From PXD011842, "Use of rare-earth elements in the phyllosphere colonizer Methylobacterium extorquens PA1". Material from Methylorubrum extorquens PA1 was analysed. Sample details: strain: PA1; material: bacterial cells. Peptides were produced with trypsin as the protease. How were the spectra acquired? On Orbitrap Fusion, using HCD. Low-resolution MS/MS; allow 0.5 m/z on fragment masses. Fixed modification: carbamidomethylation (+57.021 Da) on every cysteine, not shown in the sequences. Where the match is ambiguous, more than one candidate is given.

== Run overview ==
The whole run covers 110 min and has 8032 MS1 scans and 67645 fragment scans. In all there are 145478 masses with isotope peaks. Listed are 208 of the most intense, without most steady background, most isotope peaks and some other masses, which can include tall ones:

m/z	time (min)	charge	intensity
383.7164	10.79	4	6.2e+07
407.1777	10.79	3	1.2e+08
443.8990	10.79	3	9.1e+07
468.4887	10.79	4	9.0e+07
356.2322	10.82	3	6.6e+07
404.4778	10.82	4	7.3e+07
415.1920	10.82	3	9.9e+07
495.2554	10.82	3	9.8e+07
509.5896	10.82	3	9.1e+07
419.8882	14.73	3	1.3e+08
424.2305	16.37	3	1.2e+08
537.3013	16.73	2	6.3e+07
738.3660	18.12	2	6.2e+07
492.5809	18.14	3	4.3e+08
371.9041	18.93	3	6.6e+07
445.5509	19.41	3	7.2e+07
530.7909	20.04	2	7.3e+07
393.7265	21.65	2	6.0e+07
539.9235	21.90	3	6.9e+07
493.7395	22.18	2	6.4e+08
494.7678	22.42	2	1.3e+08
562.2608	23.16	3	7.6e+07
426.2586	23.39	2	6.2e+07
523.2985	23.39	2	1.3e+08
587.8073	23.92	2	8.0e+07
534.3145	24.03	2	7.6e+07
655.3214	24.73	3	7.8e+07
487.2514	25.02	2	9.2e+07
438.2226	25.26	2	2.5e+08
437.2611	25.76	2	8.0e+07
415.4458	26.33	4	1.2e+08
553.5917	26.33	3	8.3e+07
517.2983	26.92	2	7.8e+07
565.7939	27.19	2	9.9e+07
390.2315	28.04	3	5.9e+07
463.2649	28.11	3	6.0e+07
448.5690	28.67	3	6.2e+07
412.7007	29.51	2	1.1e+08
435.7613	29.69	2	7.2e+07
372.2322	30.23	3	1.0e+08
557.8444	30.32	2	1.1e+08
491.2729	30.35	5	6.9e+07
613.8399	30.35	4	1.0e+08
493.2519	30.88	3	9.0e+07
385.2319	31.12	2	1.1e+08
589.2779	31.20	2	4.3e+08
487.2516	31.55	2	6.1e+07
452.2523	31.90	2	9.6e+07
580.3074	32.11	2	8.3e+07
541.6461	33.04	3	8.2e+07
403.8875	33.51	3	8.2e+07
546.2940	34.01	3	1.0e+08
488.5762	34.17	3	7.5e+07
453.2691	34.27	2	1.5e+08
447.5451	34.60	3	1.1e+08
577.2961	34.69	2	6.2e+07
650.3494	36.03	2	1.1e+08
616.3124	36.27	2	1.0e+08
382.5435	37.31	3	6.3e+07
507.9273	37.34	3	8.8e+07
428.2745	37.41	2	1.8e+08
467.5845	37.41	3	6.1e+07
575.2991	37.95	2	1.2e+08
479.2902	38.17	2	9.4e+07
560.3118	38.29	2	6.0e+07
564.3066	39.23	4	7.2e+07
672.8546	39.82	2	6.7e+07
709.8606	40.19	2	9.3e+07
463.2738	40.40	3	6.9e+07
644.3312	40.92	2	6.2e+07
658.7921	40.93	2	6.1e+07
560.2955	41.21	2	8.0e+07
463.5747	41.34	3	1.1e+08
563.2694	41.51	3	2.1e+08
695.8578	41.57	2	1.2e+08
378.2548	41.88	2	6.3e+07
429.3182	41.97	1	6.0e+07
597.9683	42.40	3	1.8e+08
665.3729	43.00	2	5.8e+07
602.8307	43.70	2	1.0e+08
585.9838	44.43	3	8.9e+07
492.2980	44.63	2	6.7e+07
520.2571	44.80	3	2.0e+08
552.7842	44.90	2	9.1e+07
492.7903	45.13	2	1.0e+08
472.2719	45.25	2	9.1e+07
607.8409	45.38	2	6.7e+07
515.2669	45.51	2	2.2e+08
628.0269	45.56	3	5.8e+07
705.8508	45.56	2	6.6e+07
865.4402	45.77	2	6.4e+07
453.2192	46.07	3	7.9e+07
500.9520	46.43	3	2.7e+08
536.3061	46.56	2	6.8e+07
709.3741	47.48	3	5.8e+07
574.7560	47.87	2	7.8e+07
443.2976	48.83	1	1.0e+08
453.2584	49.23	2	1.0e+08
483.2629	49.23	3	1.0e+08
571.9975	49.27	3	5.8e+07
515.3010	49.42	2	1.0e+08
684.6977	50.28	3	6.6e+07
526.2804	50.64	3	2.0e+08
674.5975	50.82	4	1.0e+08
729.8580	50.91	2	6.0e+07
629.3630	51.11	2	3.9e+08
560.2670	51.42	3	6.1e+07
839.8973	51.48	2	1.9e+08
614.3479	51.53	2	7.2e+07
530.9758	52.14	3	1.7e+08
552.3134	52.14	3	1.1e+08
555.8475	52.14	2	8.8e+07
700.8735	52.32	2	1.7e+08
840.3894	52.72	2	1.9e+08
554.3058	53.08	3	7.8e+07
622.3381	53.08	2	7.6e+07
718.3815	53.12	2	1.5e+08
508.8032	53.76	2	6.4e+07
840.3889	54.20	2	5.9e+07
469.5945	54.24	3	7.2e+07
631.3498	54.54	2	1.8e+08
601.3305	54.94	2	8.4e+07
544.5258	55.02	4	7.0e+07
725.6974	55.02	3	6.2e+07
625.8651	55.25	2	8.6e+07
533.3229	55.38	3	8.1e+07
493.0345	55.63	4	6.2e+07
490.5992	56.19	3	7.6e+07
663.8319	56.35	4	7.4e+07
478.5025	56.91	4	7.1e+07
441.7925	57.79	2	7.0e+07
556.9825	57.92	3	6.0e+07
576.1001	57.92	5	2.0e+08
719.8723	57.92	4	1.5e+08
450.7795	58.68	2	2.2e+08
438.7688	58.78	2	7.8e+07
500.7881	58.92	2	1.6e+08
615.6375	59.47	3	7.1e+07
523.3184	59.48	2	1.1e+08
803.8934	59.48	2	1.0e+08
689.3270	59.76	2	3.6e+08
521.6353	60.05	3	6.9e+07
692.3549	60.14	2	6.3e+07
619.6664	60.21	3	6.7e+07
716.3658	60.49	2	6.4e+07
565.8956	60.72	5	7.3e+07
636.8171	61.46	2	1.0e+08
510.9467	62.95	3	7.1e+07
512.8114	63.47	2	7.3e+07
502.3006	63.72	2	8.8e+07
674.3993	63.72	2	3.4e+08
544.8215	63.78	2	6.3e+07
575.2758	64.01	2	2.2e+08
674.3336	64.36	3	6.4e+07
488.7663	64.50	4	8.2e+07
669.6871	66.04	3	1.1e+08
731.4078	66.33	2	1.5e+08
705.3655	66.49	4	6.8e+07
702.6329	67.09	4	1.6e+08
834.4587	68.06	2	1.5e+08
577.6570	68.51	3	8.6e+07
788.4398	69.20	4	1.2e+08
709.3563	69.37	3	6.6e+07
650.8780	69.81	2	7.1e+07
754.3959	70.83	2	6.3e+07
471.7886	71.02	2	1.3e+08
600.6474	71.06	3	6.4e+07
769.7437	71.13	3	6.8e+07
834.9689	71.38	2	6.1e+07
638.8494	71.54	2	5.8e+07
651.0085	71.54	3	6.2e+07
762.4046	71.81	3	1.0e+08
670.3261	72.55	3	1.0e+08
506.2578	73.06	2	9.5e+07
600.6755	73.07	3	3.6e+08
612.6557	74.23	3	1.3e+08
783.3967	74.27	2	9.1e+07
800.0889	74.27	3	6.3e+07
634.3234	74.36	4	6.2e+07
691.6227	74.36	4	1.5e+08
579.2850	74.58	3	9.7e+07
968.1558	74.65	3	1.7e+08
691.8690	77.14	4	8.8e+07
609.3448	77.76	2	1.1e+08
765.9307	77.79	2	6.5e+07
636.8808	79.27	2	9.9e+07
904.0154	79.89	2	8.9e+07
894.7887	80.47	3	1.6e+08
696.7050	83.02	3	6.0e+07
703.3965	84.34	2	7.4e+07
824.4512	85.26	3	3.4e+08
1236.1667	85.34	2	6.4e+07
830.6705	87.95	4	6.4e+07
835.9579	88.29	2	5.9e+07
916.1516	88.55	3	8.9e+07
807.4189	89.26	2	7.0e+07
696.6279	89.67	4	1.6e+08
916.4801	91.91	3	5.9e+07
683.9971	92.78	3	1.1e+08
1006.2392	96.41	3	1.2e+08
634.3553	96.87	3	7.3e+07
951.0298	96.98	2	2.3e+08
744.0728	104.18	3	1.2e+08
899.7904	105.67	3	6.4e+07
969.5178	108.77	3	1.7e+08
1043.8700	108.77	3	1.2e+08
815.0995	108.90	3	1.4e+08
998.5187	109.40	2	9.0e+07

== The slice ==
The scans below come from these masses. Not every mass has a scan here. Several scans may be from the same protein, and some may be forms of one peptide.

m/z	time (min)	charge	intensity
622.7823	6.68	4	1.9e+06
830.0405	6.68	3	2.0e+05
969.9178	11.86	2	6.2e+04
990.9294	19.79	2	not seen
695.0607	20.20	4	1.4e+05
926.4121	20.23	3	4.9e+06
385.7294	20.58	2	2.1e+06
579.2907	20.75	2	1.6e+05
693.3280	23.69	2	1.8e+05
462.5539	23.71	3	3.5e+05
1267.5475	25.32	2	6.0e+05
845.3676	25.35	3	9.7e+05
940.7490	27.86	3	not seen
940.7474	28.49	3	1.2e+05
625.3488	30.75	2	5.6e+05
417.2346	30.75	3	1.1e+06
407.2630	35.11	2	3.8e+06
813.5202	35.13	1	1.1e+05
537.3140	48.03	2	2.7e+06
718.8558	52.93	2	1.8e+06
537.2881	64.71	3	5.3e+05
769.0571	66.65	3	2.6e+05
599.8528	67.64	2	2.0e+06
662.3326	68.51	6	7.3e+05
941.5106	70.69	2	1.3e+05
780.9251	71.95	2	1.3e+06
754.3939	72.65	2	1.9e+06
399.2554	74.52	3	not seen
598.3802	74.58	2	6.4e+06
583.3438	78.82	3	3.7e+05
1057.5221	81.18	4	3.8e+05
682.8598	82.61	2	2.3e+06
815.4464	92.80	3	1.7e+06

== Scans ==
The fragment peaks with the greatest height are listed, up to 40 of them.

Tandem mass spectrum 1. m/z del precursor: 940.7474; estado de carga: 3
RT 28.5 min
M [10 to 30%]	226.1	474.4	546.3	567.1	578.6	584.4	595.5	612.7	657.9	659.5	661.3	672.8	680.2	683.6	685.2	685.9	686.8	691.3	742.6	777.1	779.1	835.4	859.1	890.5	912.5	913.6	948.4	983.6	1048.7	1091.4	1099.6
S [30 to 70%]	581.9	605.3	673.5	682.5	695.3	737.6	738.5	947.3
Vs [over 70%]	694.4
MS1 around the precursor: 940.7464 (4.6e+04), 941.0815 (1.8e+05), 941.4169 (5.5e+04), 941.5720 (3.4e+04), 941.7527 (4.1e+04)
Potential peptides:
1) SGTADSTGPNDAGSGASPGAAGSGPTSGDK(carb)SR, speculative
Fragment ions:
m/z 474.4: y9^2
m/z 546.3: y11^2
m/z 581.9: y12^2
m/z 605.3: y5
m/z 673.5: b16^2
m/z 694.4: y15^2
m/z 737.6: y16^2
m/z 835.4: y28^3
m/z 859.1: y29^3
m/z 890.5: y8
m/z 947.3: y9
m/z 948.4: y9 iso1
m/z 1091.4: y11
m/z 1099.6: b27-H2O^2

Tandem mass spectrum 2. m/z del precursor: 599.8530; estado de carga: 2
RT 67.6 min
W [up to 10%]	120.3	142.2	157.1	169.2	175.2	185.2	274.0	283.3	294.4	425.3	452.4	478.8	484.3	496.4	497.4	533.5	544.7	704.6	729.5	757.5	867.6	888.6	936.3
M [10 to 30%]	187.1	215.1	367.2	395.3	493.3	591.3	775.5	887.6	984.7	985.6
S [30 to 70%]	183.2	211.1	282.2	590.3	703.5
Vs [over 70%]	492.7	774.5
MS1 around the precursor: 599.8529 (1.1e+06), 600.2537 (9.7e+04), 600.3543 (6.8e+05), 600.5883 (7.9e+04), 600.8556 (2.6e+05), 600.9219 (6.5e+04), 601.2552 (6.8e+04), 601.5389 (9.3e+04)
Potential peptides:
1) LTPLAIGQMVR, firm
Fragment ions:
m/z 157.1: y1-H2O
m/z 175.2: y1
m/z 187.1: a2
m/z 215.1: b2
m/z 425.3: b4
m/z 492.7: y9^2
m/z 496.4: b5
m/z 533.5: y4
m/z 590.3: y5
m/z 591.3: y5 iso1
m/z 703.5: y6
m/z 704.6: y6 iso1
m/z 757.5: y7-NH3
m/z 774.5: y7
m/z 775.5: y7 iso1
m/z 887.6: y8
m/z 888.6: y8 iso1
m/z 984.7: y9
m/z 985.6: y9 iso1

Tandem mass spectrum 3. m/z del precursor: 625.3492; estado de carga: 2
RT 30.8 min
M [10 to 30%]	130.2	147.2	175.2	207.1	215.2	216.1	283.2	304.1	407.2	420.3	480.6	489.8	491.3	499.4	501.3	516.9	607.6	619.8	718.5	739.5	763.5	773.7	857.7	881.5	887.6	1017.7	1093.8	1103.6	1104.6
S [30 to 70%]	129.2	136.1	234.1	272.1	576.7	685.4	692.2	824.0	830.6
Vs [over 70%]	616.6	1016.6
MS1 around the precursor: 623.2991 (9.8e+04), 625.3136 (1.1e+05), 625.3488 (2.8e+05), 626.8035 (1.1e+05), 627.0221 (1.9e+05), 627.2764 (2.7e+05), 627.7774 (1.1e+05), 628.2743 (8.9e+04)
Potential peptides:
1) RIVGFVSAGESK, firm
Fragment ions:
m/z 129.2: a1
m/z 147.2: y1
m/z 216.1: y2-H2O
m/z 234.1: y2
m/z 420.3: y4
m/z 491.3: y5
m/z 616.6: precursor-H2O^2
m/z 830.6: b8
m/z 881.5: y9
m/z 887.6: b9
m/z 1016.6: b10
m/z 1017.7: b10 iso1
m/z 1103.6: b11
m/z 1104.6: b11 iso1

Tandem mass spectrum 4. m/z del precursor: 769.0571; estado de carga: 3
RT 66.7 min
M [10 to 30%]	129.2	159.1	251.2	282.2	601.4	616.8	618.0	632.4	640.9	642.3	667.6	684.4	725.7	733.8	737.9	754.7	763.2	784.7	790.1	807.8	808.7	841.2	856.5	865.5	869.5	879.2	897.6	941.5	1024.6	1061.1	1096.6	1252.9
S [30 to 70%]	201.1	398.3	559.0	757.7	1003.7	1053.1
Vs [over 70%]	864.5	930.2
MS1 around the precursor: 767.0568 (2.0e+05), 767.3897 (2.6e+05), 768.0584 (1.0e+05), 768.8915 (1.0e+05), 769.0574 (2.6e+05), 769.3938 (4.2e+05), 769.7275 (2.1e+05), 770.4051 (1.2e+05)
Potential peptides:
1) ISVFMNVFDCHVNRVPVSGK, firm
Fragment ions:
m/z 129.2: y1-H2O
m/z 201.1: b2
m/z 282.2: b3-H2O
m/z 684.4: y12^2
m/z 757.7: y13^2
m/z 763.2: precursor-H2O^3
m/z 807.8: y14^2
m/z 856.5: y8
m/z 864.5: y15^2
m/z 930.2: y16^2
m/z 1003.7: y17^2
m/z 1053.1: y18^2
m/z 1096.6: y19^2
m/z 1252.9: y11

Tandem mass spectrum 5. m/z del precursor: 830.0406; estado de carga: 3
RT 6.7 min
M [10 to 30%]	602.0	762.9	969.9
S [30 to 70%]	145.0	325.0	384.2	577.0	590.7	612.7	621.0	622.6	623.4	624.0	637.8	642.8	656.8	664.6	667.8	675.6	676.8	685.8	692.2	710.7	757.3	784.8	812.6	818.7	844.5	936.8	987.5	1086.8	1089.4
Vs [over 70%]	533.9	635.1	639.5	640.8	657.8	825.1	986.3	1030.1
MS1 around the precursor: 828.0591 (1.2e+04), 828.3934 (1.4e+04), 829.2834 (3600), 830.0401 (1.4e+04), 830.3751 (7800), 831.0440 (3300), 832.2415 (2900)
Potential peptides:
1) SGTANSTGANDAGSGSSPGASGKGHEAR, good
Fragment ions:
m/z 145.0: b2
m/z 533.9: y11^2
m/z 602.0: b7-NH3
m/z 621.0: y13^2
m/z 657.8: y22^3
m/z 757.3: y17^2
m/z 986.3: y22^2
m/z 1086.8: y24^2

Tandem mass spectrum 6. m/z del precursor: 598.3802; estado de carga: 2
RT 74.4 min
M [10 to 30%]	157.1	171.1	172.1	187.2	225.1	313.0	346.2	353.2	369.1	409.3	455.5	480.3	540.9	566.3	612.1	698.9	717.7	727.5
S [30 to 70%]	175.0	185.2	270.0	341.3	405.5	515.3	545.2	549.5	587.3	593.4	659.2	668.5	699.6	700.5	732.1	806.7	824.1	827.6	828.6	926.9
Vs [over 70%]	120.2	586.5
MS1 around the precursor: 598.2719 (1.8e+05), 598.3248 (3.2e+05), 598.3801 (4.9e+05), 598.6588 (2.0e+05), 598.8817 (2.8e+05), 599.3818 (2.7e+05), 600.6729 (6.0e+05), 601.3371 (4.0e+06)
Potential peptides:
1) IGVVQIAGLVAR, firm
Fragment ions:
m/z 157.1: y1-H2O
m/z 171.1: b2
m/z 175.0: y1
m/z 270.0: b3
m/z 369.1: b4
m/z 480.3: b5-NH3
m/z 515.3: y5
m/z 586.5: y6
m/z 699.6: y7
m/z 827.6: y8
m/z 926.9: y9

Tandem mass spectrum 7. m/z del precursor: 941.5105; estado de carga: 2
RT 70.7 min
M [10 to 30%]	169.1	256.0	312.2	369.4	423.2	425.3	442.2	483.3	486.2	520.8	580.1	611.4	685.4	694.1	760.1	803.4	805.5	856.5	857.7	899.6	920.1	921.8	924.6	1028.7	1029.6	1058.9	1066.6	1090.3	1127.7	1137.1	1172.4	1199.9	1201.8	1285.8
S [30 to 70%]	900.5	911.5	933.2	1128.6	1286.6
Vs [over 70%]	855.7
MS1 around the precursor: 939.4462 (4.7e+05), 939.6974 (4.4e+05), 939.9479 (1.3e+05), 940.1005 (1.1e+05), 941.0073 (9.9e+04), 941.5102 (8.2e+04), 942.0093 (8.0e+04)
Potential peptides: no reliable match

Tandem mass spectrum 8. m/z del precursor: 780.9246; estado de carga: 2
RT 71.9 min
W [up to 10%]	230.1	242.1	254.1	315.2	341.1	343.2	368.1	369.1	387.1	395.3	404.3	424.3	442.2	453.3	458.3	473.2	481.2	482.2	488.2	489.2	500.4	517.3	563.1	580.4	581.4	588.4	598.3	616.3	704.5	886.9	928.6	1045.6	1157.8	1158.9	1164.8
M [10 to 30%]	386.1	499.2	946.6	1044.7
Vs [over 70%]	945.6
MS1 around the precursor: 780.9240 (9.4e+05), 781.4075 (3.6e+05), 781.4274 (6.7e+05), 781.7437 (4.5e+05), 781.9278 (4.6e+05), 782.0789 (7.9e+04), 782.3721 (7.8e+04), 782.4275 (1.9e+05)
Potential peptides:
1) SSTGALVPMGTLASIR, good
Fragment ions:
m/z 315.2: b4-H2O
m/z 386.1: b5-H2O
m/z 387.1: b5-H2O iso1
m/z 404.3: b5
m/z 489.2: a6
m/z 499.2: b6-H2O
m/z 500.4: b6-H2O iso1
m/z 517.3: b6
m/z 588.4: a7
m/z 598.3: b7-H2O
m/z 616.3: b7
m/z 928.6: y9-NH3
m/z 945.6: y9
m/z 946.6: y9 iso1
m/z 1044.7: y10
m/z 1045.6: y10 iso1
m/z 1157.8: y11
m/z 1158.9: y11 iso1

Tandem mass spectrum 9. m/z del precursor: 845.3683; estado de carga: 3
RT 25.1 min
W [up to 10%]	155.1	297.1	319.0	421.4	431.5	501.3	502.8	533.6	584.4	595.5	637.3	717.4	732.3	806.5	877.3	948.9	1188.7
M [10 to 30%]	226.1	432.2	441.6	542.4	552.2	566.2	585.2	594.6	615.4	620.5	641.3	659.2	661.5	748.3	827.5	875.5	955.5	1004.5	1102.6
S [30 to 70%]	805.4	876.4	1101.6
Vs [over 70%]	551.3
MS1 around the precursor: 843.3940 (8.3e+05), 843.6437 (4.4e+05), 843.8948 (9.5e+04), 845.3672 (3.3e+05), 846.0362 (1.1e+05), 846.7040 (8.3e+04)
Potential peptides:
1) SGTADSTGPNDAGSGASPGAAGSGPTSGDK, good
Fragment ions:
m/z 432.2: b5
m/z 501.3: b6-H2O
m/z 502.8: y12^2
m/z 551.3: y13^2
m/z 566.2: b13^2
m/z 659.2: b8-H2O or y16^2
m/z 717.4: b17^2
m/z 748.3: y8
m/z 805.4: y9
m/z 806.5: y9 iso1
m/z 876.4: y10
m/z 877.3: y10 iso1
m/z 1004.5: y12
m/z 1101.6: y13
m/z 1102.6: y13 iso1
m/z 1188.7: y14

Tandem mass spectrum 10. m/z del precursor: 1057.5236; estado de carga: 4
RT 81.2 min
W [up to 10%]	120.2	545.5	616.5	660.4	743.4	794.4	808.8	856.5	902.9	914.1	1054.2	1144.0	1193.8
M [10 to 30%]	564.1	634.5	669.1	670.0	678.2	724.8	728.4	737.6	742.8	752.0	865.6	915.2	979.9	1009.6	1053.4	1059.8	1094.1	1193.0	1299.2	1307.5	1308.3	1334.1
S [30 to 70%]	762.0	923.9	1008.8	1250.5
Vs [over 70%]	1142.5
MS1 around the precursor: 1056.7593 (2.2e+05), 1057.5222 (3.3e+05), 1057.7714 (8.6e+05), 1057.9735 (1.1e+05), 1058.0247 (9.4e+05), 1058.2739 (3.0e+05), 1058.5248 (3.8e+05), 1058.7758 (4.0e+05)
Potential peptides:
1) VEMGQKDYTTNSFLNDTPAVGIGAFQRPGTNALEAAESVK, good
Fragment ions:
m/z 120.2: immonium F
m/z 634.5: b11^2
m/z 678.2: b12^2
m/z 762.0: y23^3
m/z 923.9: y18^2
m/z 979.9: y19^2
m/z 1008.8: y20^2
m/z 1142.5: y23^2
m/z 1193.0: y24^2
m/z 1250.5: y25^2
m/z 1299.2: b37^3
m/z 1307.5: y26^2
m/z 1334.1: y38^3

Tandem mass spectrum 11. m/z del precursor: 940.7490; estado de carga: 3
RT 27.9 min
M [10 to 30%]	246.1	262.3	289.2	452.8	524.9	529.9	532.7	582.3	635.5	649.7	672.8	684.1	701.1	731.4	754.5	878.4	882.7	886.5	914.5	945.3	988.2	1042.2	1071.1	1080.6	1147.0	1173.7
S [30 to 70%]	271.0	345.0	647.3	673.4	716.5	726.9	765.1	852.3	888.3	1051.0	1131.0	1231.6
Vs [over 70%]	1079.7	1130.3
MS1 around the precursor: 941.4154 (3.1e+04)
Potential peptides:
1) (carb)-SGTADSTGPNDAGSGASPGAAGSGPTSGDKSR, speculative
Fragment ions:
m/z 262.3: y2
m/z 271.0: b3-H2O
m/z 289.2: b3
m/z 452.8: y9^2
m/z 524.9: y11^2
m/z 672.8: y15^2
m/z 701.1: y24^3
m/z 716.5: y16^2
m/z 852.3: y20^2
m/z 886.5: y9-H2O
m/z 888.3: y21^2
m/z 945.3: y22^2
m/z 1051.0: y24^2
m/z 1079.7: y25^2
m/z 1130.3: y26^2 or b27^2
m/z 1173.7: y27^2

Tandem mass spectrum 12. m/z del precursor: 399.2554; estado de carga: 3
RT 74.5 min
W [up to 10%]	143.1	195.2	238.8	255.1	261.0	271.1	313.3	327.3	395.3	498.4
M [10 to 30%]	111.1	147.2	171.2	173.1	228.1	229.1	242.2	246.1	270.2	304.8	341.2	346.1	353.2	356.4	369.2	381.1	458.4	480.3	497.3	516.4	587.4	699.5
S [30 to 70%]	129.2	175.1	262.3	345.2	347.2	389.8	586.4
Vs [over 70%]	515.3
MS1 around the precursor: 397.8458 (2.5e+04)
Same neutral mass as scan 6, in a different charge state and at about the same time. Recurring here: scan 6's b2, b3, b4, y1, y5, y6 and y7.
Potential peptides:
1) IGVVQIAGLVAR, firm
Fragment ions:
m/z 143.1: a2
m/z 171.2: b2
m/z 173.1: y3^2
m/z 175.1: y1
m/z 242.2: a3
m/z 246.1: y2
m/z 270.2: b3
m/z 327.3: y3-H2O
m/z 345.2: y3
m/z 369.2: b4
m/z 458.4: y4
m/z 497.3: b5
m/z 498.4: b5 iso1
m/z 515.3: y5
m/z 516.4: y5 iso1
m/z 586.4: y6
m/z 587.4: y6 iso1
m/z 699.5: y7

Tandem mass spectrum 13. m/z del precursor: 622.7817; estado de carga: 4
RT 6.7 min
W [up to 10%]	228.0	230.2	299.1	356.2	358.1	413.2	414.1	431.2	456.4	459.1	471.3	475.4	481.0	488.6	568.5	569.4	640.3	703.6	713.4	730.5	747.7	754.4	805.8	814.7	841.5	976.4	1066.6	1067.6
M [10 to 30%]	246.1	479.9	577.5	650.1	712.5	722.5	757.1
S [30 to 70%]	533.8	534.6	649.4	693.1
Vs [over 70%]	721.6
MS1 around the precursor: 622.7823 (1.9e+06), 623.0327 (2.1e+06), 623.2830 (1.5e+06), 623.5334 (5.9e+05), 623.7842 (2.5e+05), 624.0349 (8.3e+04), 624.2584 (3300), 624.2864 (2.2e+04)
Potential peptides:
1) SGTANSTGANDAGSGSSPGASGKGHEAR, firm
Fragment ions:
m/z 246.1: b3 or y2
m/z 299.1: b4-H2O
m/z 413.2: b5-H2O
m/z 431.2: b5
m/z 533.8: y11^2
m/z 569.4: y5
m/z 577.5: y12^2
m/z 640.3: y14-H2O^2
m/z 649.4: y14^2
m/z 693.1: y15^2
m/z 721.6: y16^2
m/z 754.4: y7
m/z 757.1: y17^2
m/z 814.7: y18^2
m/z 841.5: y8
m/z 976.4: b11
m/z 1066.6: y11
m/z 1067.6: y11 iso1

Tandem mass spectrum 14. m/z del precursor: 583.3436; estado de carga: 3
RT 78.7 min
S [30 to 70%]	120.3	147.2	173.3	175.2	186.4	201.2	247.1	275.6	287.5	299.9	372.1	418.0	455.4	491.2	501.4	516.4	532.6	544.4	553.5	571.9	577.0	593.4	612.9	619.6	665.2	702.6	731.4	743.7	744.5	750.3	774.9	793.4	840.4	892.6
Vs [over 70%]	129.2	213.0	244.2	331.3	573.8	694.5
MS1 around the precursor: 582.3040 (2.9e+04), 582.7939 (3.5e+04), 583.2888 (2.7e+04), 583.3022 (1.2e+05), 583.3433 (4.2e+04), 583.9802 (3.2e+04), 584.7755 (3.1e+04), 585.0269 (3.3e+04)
Potential peptides:
1) KASPDLMLVVHLLSPK, firm
Fragment ions:
m/z 147.2: y1
m/z 244.2: y2
m/z 331.3: y3
m/z 694.5: y6
m/z 731.4: y13^2
m/z 774.9: y14^2
m/z 793.4: y7
m/z 892.6: y8

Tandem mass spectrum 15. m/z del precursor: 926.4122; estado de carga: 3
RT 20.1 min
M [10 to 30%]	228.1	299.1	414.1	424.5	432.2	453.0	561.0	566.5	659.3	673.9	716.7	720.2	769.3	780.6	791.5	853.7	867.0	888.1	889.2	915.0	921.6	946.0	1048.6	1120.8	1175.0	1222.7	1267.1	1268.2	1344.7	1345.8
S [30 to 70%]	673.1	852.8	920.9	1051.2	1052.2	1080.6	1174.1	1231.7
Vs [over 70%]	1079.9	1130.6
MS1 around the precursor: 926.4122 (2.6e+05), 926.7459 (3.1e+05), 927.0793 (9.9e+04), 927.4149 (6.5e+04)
Relative to scan 9, the neutral mass is about 243.13 Da heavier. The peaks in common include that scan's b5 and b13^2. Moved by the same mass, divided by the ion's charge: scan 9's y9 to 1048.6 (y11 here), y13 to 1344.7 (y15 here), y13^2 to 673.1 (y15^2 here).
Potential peptides:
1) SGTADSTGPNDAGSGASPGAAGSGPTSGDKSR, good
Fragment ions:
m/z 228.1: b3-H2O
m/z 299.1: b4-H2O
m/z 414.1: b5-H2O
m/z 424.5: y8^2
m/z 432.2: b5
m/z 453.0: y9^2
m/z 566.5: b13^2
m/z 659.3: b8-H2O
m/z 673.1: y15^2
m/z 673.9: b16^2
m/z 716.7: y16^2
m/z 720.2: y25^3
m/z 780.6: y18^2
m/z 852.8: y20^2
m/z 888.1: y21^2
m/z 1048.6: y11
m/z 1051.2: y24^2
m/z 1079.9: y25^2
m/z 1344.7: y15
m/z 1345.8: y31^2

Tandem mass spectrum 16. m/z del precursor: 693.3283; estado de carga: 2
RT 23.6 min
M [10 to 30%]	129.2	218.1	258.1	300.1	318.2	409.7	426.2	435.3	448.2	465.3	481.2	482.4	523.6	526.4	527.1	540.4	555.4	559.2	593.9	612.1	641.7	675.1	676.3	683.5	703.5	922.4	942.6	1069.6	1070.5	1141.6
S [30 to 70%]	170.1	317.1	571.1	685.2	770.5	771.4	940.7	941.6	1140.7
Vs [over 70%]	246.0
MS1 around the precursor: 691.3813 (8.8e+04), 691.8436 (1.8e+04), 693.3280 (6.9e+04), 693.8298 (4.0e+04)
Potential peptides:
1) NMAEGLSAGEAAHK, firm
Fragment ions:
m/z 129.2: y1-H2O
m/z 218.1: a2
m/z 246.0: b2
m/z 300.1: b3-NH3
m/z 317.1: b3
m/z 426.2: y4
m/z 555.4: y5
m/z 571.1: y12^2
m/z 683.5: y7
m/z 703.5: b7
m/z 770.5: y8
m/z 940.7: y10
m/z 1069.6: y11
m/z 1140.7: y12
m/z 1141.6: y12 iso1

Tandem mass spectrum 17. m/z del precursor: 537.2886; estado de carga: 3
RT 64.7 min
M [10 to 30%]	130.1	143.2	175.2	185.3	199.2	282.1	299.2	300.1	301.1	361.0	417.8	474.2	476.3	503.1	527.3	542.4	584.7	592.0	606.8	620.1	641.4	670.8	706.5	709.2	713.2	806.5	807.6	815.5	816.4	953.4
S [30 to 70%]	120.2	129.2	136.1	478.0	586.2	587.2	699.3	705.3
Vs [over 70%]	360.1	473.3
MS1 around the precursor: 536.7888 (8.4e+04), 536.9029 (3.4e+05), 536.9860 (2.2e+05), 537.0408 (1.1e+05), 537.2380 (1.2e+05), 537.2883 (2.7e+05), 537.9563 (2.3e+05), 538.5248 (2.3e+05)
Potential peptides:
1) YHLQYVGYLIGQR, firm
Fragment ions:
m/z 136.1: immonium Y
m/z 175.2: y1
m/z 360.1: y3
m/z 361.0: y3 iso1
m/z 473.3: y4
m/z 474.2: y4 iso1
m/z 542.4: b4
m/z 586.2: y5
m/z 705.3: b5
m/z 806.5: y7

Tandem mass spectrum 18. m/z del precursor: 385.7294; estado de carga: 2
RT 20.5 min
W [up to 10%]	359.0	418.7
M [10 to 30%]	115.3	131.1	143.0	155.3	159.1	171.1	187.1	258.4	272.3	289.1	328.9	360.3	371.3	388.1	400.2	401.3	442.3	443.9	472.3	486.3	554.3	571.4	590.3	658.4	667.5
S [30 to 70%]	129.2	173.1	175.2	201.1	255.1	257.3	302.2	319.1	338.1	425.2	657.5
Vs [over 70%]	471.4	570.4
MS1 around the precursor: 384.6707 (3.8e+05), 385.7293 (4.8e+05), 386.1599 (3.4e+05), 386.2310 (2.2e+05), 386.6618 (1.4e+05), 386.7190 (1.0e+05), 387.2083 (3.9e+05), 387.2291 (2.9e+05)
Potential peptides:
1) LSVAQPR, firm
Fragment ions:
m/z 173.1: a2
m/z 175.2: y1
m/z 201.1: b2
m/z 272.3: y2 or a3
m/z 371.3: b4
m/z 400.2: y3
m/z 471.4: y4
m/z 472.3: y4 iso1
m/z 570.4: y5
m/z 571.4: y5 iso1
m/z 657.5: y6
m/z 658.4: y6 iso1

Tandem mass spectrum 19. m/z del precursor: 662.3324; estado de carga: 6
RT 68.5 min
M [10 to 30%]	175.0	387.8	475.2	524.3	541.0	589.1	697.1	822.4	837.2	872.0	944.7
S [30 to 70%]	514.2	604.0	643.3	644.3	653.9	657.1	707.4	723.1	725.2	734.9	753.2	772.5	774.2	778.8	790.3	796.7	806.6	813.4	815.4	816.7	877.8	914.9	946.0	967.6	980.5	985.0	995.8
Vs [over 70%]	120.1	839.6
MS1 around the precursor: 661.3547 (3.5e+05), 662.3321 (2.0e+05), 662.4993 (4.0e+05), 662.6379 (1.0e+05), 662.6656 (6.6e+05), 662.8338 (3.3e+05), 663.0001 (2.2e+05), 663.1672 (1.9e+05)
Potential peptides:
1) IGQIHYTPGLFLNAELDKASEDNERNGLVMETTHR, good
Fragment ions:
m/z 120.1: immonium F
m/z 175.0: y1
m/z 387.8: y6^2
m/z 475.2: b9-H2O^2
m/z 514.2: y4
m/z 541.0: b10^2
m/z 643.3: y5
m/z 653.9: y17^3
m/z 734.9: y19^3
m/z 772.5: y20^3
m/z 774.2: y6
m/z 813.4: b7
m/z 815.4: y21^3
m/z 914.9: y24^3
m/z 944.7: y16^2
m/z 967.6: b9

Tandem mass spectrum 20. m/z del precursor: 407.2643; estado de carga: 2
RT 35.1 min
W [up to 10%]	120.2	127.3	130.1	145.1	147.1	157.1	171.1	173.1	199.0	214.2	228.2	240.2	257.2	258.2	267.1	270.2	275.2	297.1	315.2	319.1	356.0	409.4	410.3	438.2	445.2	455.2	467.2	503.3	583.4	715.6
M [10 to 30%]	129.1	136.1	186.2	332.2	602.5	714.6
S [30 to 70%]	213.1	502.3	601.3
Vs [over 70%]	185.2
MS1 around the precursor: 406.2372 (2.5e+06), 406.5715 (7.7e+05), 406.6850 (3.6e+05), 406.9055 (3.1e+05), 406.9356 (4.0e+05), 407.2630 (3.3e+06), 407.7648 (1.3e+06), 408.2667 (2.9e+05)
Potential peptides:
1) VLVGLGQK, firm
Fragment ions:
m/z 129.1: y1-H2O
m/z 147.1: y1
m/z 185.2: a2
m/z 213.1: b2
m/z 257.2: y2-H2O
m/z 258.2: y2-NH3
m/z 275.2: y2
m/z 315.2: y3-NH3
m/z 332.2: y3
m/z 445.2: y4
m/z 502.3: y5
m/z 503.3: y5 iso1
m/z 601.3: y6
m/z 602.5: y6 iso1
m/z 714.6: y7
m/z 715.6: y7 iso1

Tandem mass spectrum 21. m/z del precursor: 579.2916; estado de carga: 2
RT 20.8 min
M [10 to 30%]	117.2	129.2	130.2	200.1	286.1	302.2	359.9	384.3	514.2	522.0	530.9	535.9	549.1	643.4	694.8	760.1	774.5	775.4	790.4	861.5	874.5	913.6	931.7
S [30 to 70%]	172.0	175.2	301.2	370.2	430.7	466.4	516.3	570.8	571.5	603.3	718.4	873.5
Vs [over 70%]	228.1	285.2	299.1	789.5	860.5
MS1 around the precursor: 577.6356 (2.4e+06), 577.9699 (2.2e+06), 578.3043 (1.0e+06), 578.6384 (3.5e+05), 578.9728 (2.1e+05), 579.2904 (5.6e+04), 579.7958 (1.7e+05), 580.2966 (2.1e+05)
Against scan 19, this peptide measures about 2811.38 Da lighter. Recurring here: that scan's y1, y4, y5 and y6.
Potential peptides:
1) NGLVMETTHR, firm
Fragment ions:
m/z 172.0: b2
m/z 175.2: y1
m/z 285.2: b3
m/z 384.3: b4
m/z 514.2: y4
m/z 643.4: y5
m/z 774.5: y6
m/z 873.5: y7

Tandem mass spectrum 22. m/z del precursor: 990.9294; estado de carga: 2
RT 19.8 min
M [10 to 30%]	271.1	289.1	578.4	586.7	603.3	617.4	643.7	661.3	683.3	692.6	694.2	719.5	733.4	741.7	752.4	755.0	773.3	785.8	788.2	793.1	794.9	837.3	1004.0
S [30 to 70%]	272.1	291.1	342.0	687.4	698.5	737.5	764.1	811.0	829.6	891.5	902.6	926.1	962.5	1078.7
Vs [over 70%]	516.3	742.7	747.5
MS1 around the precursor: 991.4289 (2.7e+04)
Potential peptides:
1) (carb)-SGTANSTGANDAGSGSSPGASGK, tentative
Fragment ions:
m/z 271.1: b3-H2O
m/z 289.1: b3
m/z 516.3: y6
m/z 603.3: y7
m/z 719.5: b8
m/z 747.5: y9
m/z 773.3: b9-NH3
m/z 891.5: y11
m/z 926.1: y22^2
m/z 962.5: y12

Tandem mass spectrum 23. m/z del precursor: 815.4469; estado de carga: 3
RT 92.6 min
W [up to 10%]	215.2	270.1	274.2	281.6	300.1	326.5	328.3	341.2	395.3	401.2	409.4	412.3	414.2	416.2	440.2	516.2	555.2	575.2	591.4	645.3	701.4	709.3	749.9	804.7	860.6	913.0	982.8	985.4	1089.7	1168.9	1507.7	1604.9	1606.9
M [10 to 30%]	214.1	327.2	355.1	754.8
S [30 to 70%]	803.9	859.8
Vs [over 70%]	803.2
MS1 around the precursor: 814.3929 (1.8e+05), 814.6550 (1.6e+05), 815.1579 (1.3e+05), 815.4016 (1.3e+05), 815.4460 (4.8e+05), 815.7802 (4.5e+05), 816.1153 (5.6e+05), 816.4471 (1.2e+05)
Potential peptides:
1) VNLISTVLPPAELDLSHEPMLR, good
Fragment ions:
m/z 214.1: b2
m/z 327.2: b3
m/z 401.2: y3-H2O
m/z 412.3: a4
m/z 440.2: b4
m/z 516.2: y4
m/z 645.3: y5
m/z 754.8: y13^2
m/z 803.2: y14^2
m/z 859.8: y15^2
m/z 1507.7: y13
m/z 1604.9: y14

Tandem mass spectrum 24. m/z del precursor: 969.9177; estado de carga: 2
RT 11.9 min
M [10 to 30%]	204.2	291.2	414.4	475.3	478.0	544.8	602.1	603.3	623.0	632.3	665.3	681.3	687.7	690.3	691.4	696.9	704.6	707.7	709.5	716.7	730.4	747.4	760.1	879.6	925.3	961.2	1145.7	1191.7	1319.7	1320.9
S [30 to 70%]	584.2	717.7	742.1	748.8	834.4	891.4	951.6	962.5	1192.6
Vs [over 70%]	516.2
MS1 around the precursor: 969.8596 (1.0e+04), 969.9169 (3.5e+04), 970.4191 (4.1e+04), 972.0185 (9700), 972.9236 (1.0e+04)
Potential peptides:
1) SGTAN(deam)STGANDAGSGSSPGASGK, fair
2) SGTANSTGAN(deam)DAGSGSSPGASGK, speculative
The site of the modification is ambiguous.
Fragment ions (top candidate):
m/z 204.2: y2
m/z 291.2: y3
m/z 414.4: b5-H2O
m/z 516.2: y6
m/z 602.1: b7-H2O
m/z 623.0: y15-H2O^2
m/z 632.3: y15^2
m/z 690.3: y8
m/z 730.4: b9-H2O or y9-NH3
m/z 747.4: y9
m/z 834.4: y10
m/z 891.4: y11
m/z 961.2: precursor-H2O^2
m/z 962.5: y12
m/z 1191.7: y14
m/z 1192.6: b14
m/z 1319.7: y16

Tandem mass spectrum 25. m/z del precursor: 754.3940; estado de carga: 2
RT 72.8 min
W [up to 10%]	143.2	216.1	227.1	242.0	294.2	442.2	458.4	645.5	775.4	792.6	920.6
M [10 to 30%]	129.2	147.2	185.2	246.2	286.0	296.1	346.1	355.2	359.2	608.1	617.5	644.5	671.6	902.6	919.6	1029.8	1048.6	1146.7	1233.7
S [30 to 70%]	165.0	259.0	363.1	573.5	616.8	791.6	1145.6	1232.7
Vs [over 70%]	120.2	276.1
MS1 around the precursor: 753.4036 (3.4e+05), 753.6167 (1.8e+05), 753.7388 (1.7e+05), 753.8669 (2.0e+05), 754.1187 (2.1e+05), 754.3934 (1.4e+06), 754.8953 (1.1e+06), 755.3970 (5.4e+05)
Potential peptides:
1) FQSPEQFADVIVK, firm
Fragment ions:
m/z 129.2: y1-H2O
m/z 147.2: y1
m/z 246.2: y2
m/z 276.1: b2
m/z 346.1: b3-NH3
m/z 359.2: y3
m/z 363.1: b3
m/z 442.2: b4-H2O
m/z 458.4: y4
m/z 573.5: y5
m/z 608.1: y11-H2O^2
m/z 616.8: y11^2
m/z 644.5: y6
m/z 645.5: y6 iso1
m/z 791.6: y7
m/z 792.6: y7 iso1
m/z 902.6: y8-NH3
m/z 919.6: y8
m/z 920.6: y8 iso1
m/z 1048.6: y9
m/z 1145.6: y10
m/z 1146.7: y10 iso1
m/z 1232.7: y11
m/z 1233.7: y11 iso1

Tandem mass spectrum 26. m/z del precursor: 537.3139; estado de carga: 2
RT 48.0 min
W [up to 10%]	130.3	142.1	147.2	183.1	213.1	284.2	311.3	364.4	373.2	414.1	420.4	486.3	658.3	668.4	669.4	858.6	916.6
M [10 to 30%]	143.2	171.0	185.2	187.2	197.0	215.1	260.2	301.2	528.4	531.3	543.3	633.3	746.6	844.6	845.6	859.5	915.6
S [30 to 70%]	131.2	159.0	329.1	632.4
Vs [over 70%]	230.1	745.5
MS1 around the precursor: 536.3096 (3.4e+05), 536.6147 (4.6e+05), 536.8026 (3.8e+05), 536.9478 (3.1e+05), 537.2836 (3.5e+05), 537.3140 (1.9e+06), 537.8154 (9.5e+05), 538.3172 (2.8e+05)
Potential peptides:
1) SAAVITGDVLK, firm
Fragment ions:
m/z 131.2: a2
m/z 142.1: b2-NH3
m/z 147.2: y1
m/z 159.0: b2
m/z 213.1: b3-NH3
m/z 230.1: b3
m/z 260.2: y2
m/z 301.2: a4
m/z 311.3: b4-H2O
m/z 329.1: b4
m/z 364.4: y7-H2O^2
m/z 373.2: y7^2
m/z 528.4: precursor-H2O^2
m/z 531.3: y5
m/z 543.3: b6
m/z 632.4: y6
m/z 633.3: y6 iso1
m/z 745.5: y7
m/z 746.6: y7 iso1
m/z 844.6: y8
m/z 845.6: y8 iso1
m/z 915.6: y9
m/z 916.6: y9 iso1

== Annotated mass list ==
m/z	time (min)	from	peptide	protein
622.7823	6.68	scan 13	SGTANSTGANDAGSGSSPGASGKGHEAR	Lipoprotein (A0A1S1P2C3)
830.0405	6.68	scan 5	SGTANSTGANDAGSGSSPGASGKGHEAR	Lipoprotein (A0A1S1P2C3)
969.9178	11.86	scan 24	SGTAN(deam)STGANDAGSGSSPGASGK (site uncertain)	Lipoprotein (A0A1S1P2C3)
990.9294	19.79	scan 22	(carb)-SGTANSTGANDAGSGSSPGASGK (only a guess)	Lipoprotein (A0A1S1P2C3), if the peptide is right
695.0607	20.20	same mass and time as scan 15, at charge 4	SGTADSTGPNDAGSGASPGAAGSGPTSGDKSR	Lipoprotein (A0A1S1P2C3)
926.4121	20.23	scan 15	SGTADSTGPNDAGSGASPGAAGSGPTSGDKSR	Lipoprotein (A0A1S1P2C3)
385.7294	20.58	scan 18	LSVAQPR	Efflux pump membrane transporter (A0A1S1PAG3)
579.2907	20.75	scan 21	NGLVMETTHR	psd
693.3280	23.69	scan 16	NMAEGLSAGEAAHK	Efflux pump membrane transporter (A0A1S1PAG3)
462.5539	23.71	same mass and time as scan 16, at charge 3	NMAEGLSAGEAAHK	Efflux pump membrane transporter (A0A1S1PAG3)
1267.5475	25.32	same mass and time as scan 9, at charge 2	SGTADSTGPNDAGSGASPGAAGSGPTSGDK	Lipoprotein (A0A1S1P2C3)
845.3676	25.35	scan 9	SGTADSTGPNDAGSGASPGAAGSGPTSGDK	Lipoprotein (A0A1S1P2C3)
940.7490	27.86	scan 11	(carb)-SGTADSTGPNDAGSGASPGAAGSGPTSGDKSR (only a guess)	Lipoprotein (A0A1S1P2C3), if the peptide is right
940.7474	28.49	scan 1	SGTADSTGPNDAGSGASPGAAGSGPTSGDK(carb)SR (only a guess)	Lipoprotein (A0A1S1P2C3), if the peptide is right
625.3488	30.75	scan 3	RIVGFVSAGESK	psd
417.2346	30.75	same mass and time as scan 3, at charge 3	RIVGFVSAGESK	psd
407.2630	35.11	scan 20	VLVGLGQK	psd
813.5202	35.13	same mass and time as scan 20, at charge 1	VLVGLGQK	psd
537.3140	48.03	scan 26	SAAVITGDVLK	Efflux pump membrane transporter (A0A1S1PAG3)
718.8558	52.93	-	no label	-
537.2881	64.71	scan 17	YHLQYVGYLIGQR	Glutathione S-transferase family protein (A0AAX3WQE4)
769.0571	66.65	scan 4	ISVFMNVFDCHVNRVPVSGK	psd
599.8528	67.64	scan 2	LTPLAIGQMVR	Adenylosuccinate synthase (A0A1S1PBH2)
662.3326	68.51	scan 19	IGQIHYTPGLFLNAELDKASEDNERNGLVMETTHR	psd
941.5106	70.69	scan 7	no label	-
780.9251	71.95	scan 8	SSTGALVPMGTLASIR	Efflux pump membrane transporter (A0A1S1PAG3)
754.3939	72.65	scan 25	FQSPEQFADVIVK	Efflux pump membrane transporter (A0A1S1PAG3)
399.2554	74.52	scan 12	IGVVQIAGLVAR	psd
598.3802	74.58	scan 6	IGVVQIAGLVAR	psd
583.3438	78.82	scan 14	KASPDLMLVVHLLSPK	Efflux pump membrane transporter (A0A1S1PAG3)
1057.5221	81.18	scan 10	VEMGQKDYTTNSFLNDTPAVGIGAFQRPGTNALEAAESVK	Efflux pump membrane transporter (A0A1S1PAG3)
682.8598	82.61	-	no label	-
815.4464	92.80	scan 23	VNLISTVLPPAELDLSHEPMLR	psd

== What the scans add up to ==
- Scans 3, 4, 6, 12, 19, 20, 21 and 23: 7 peptides of Phosphatidylserine decarboxylase proenzyme (psd, B7KVN4, Methylorubrum extorquens). These scans cover residues 77-153, 159-182 and 207-214 of its 236 residues.
- Scans 5, 9, 13, 15 and 24: 4 peptides of Lipoprotein (BK022_19485, A0A1S1P2C3, Methylorubrum extorquens). These scans cover residues 32-91 of its 91 residues. Scans 1, 11 and 22 may belong here too.
- Scans 8, 10, 14, 16, 18, 25 and 26: 7 peptides of Efflux pump membrane transporter (BK022_01270, A0A1S1PAG3, Methylorubrum extorquens). These scans cover residues 113-119, 133-148, 243-255, 270-309, 421-434, 652-662 and 801-816 of its 1069 residues.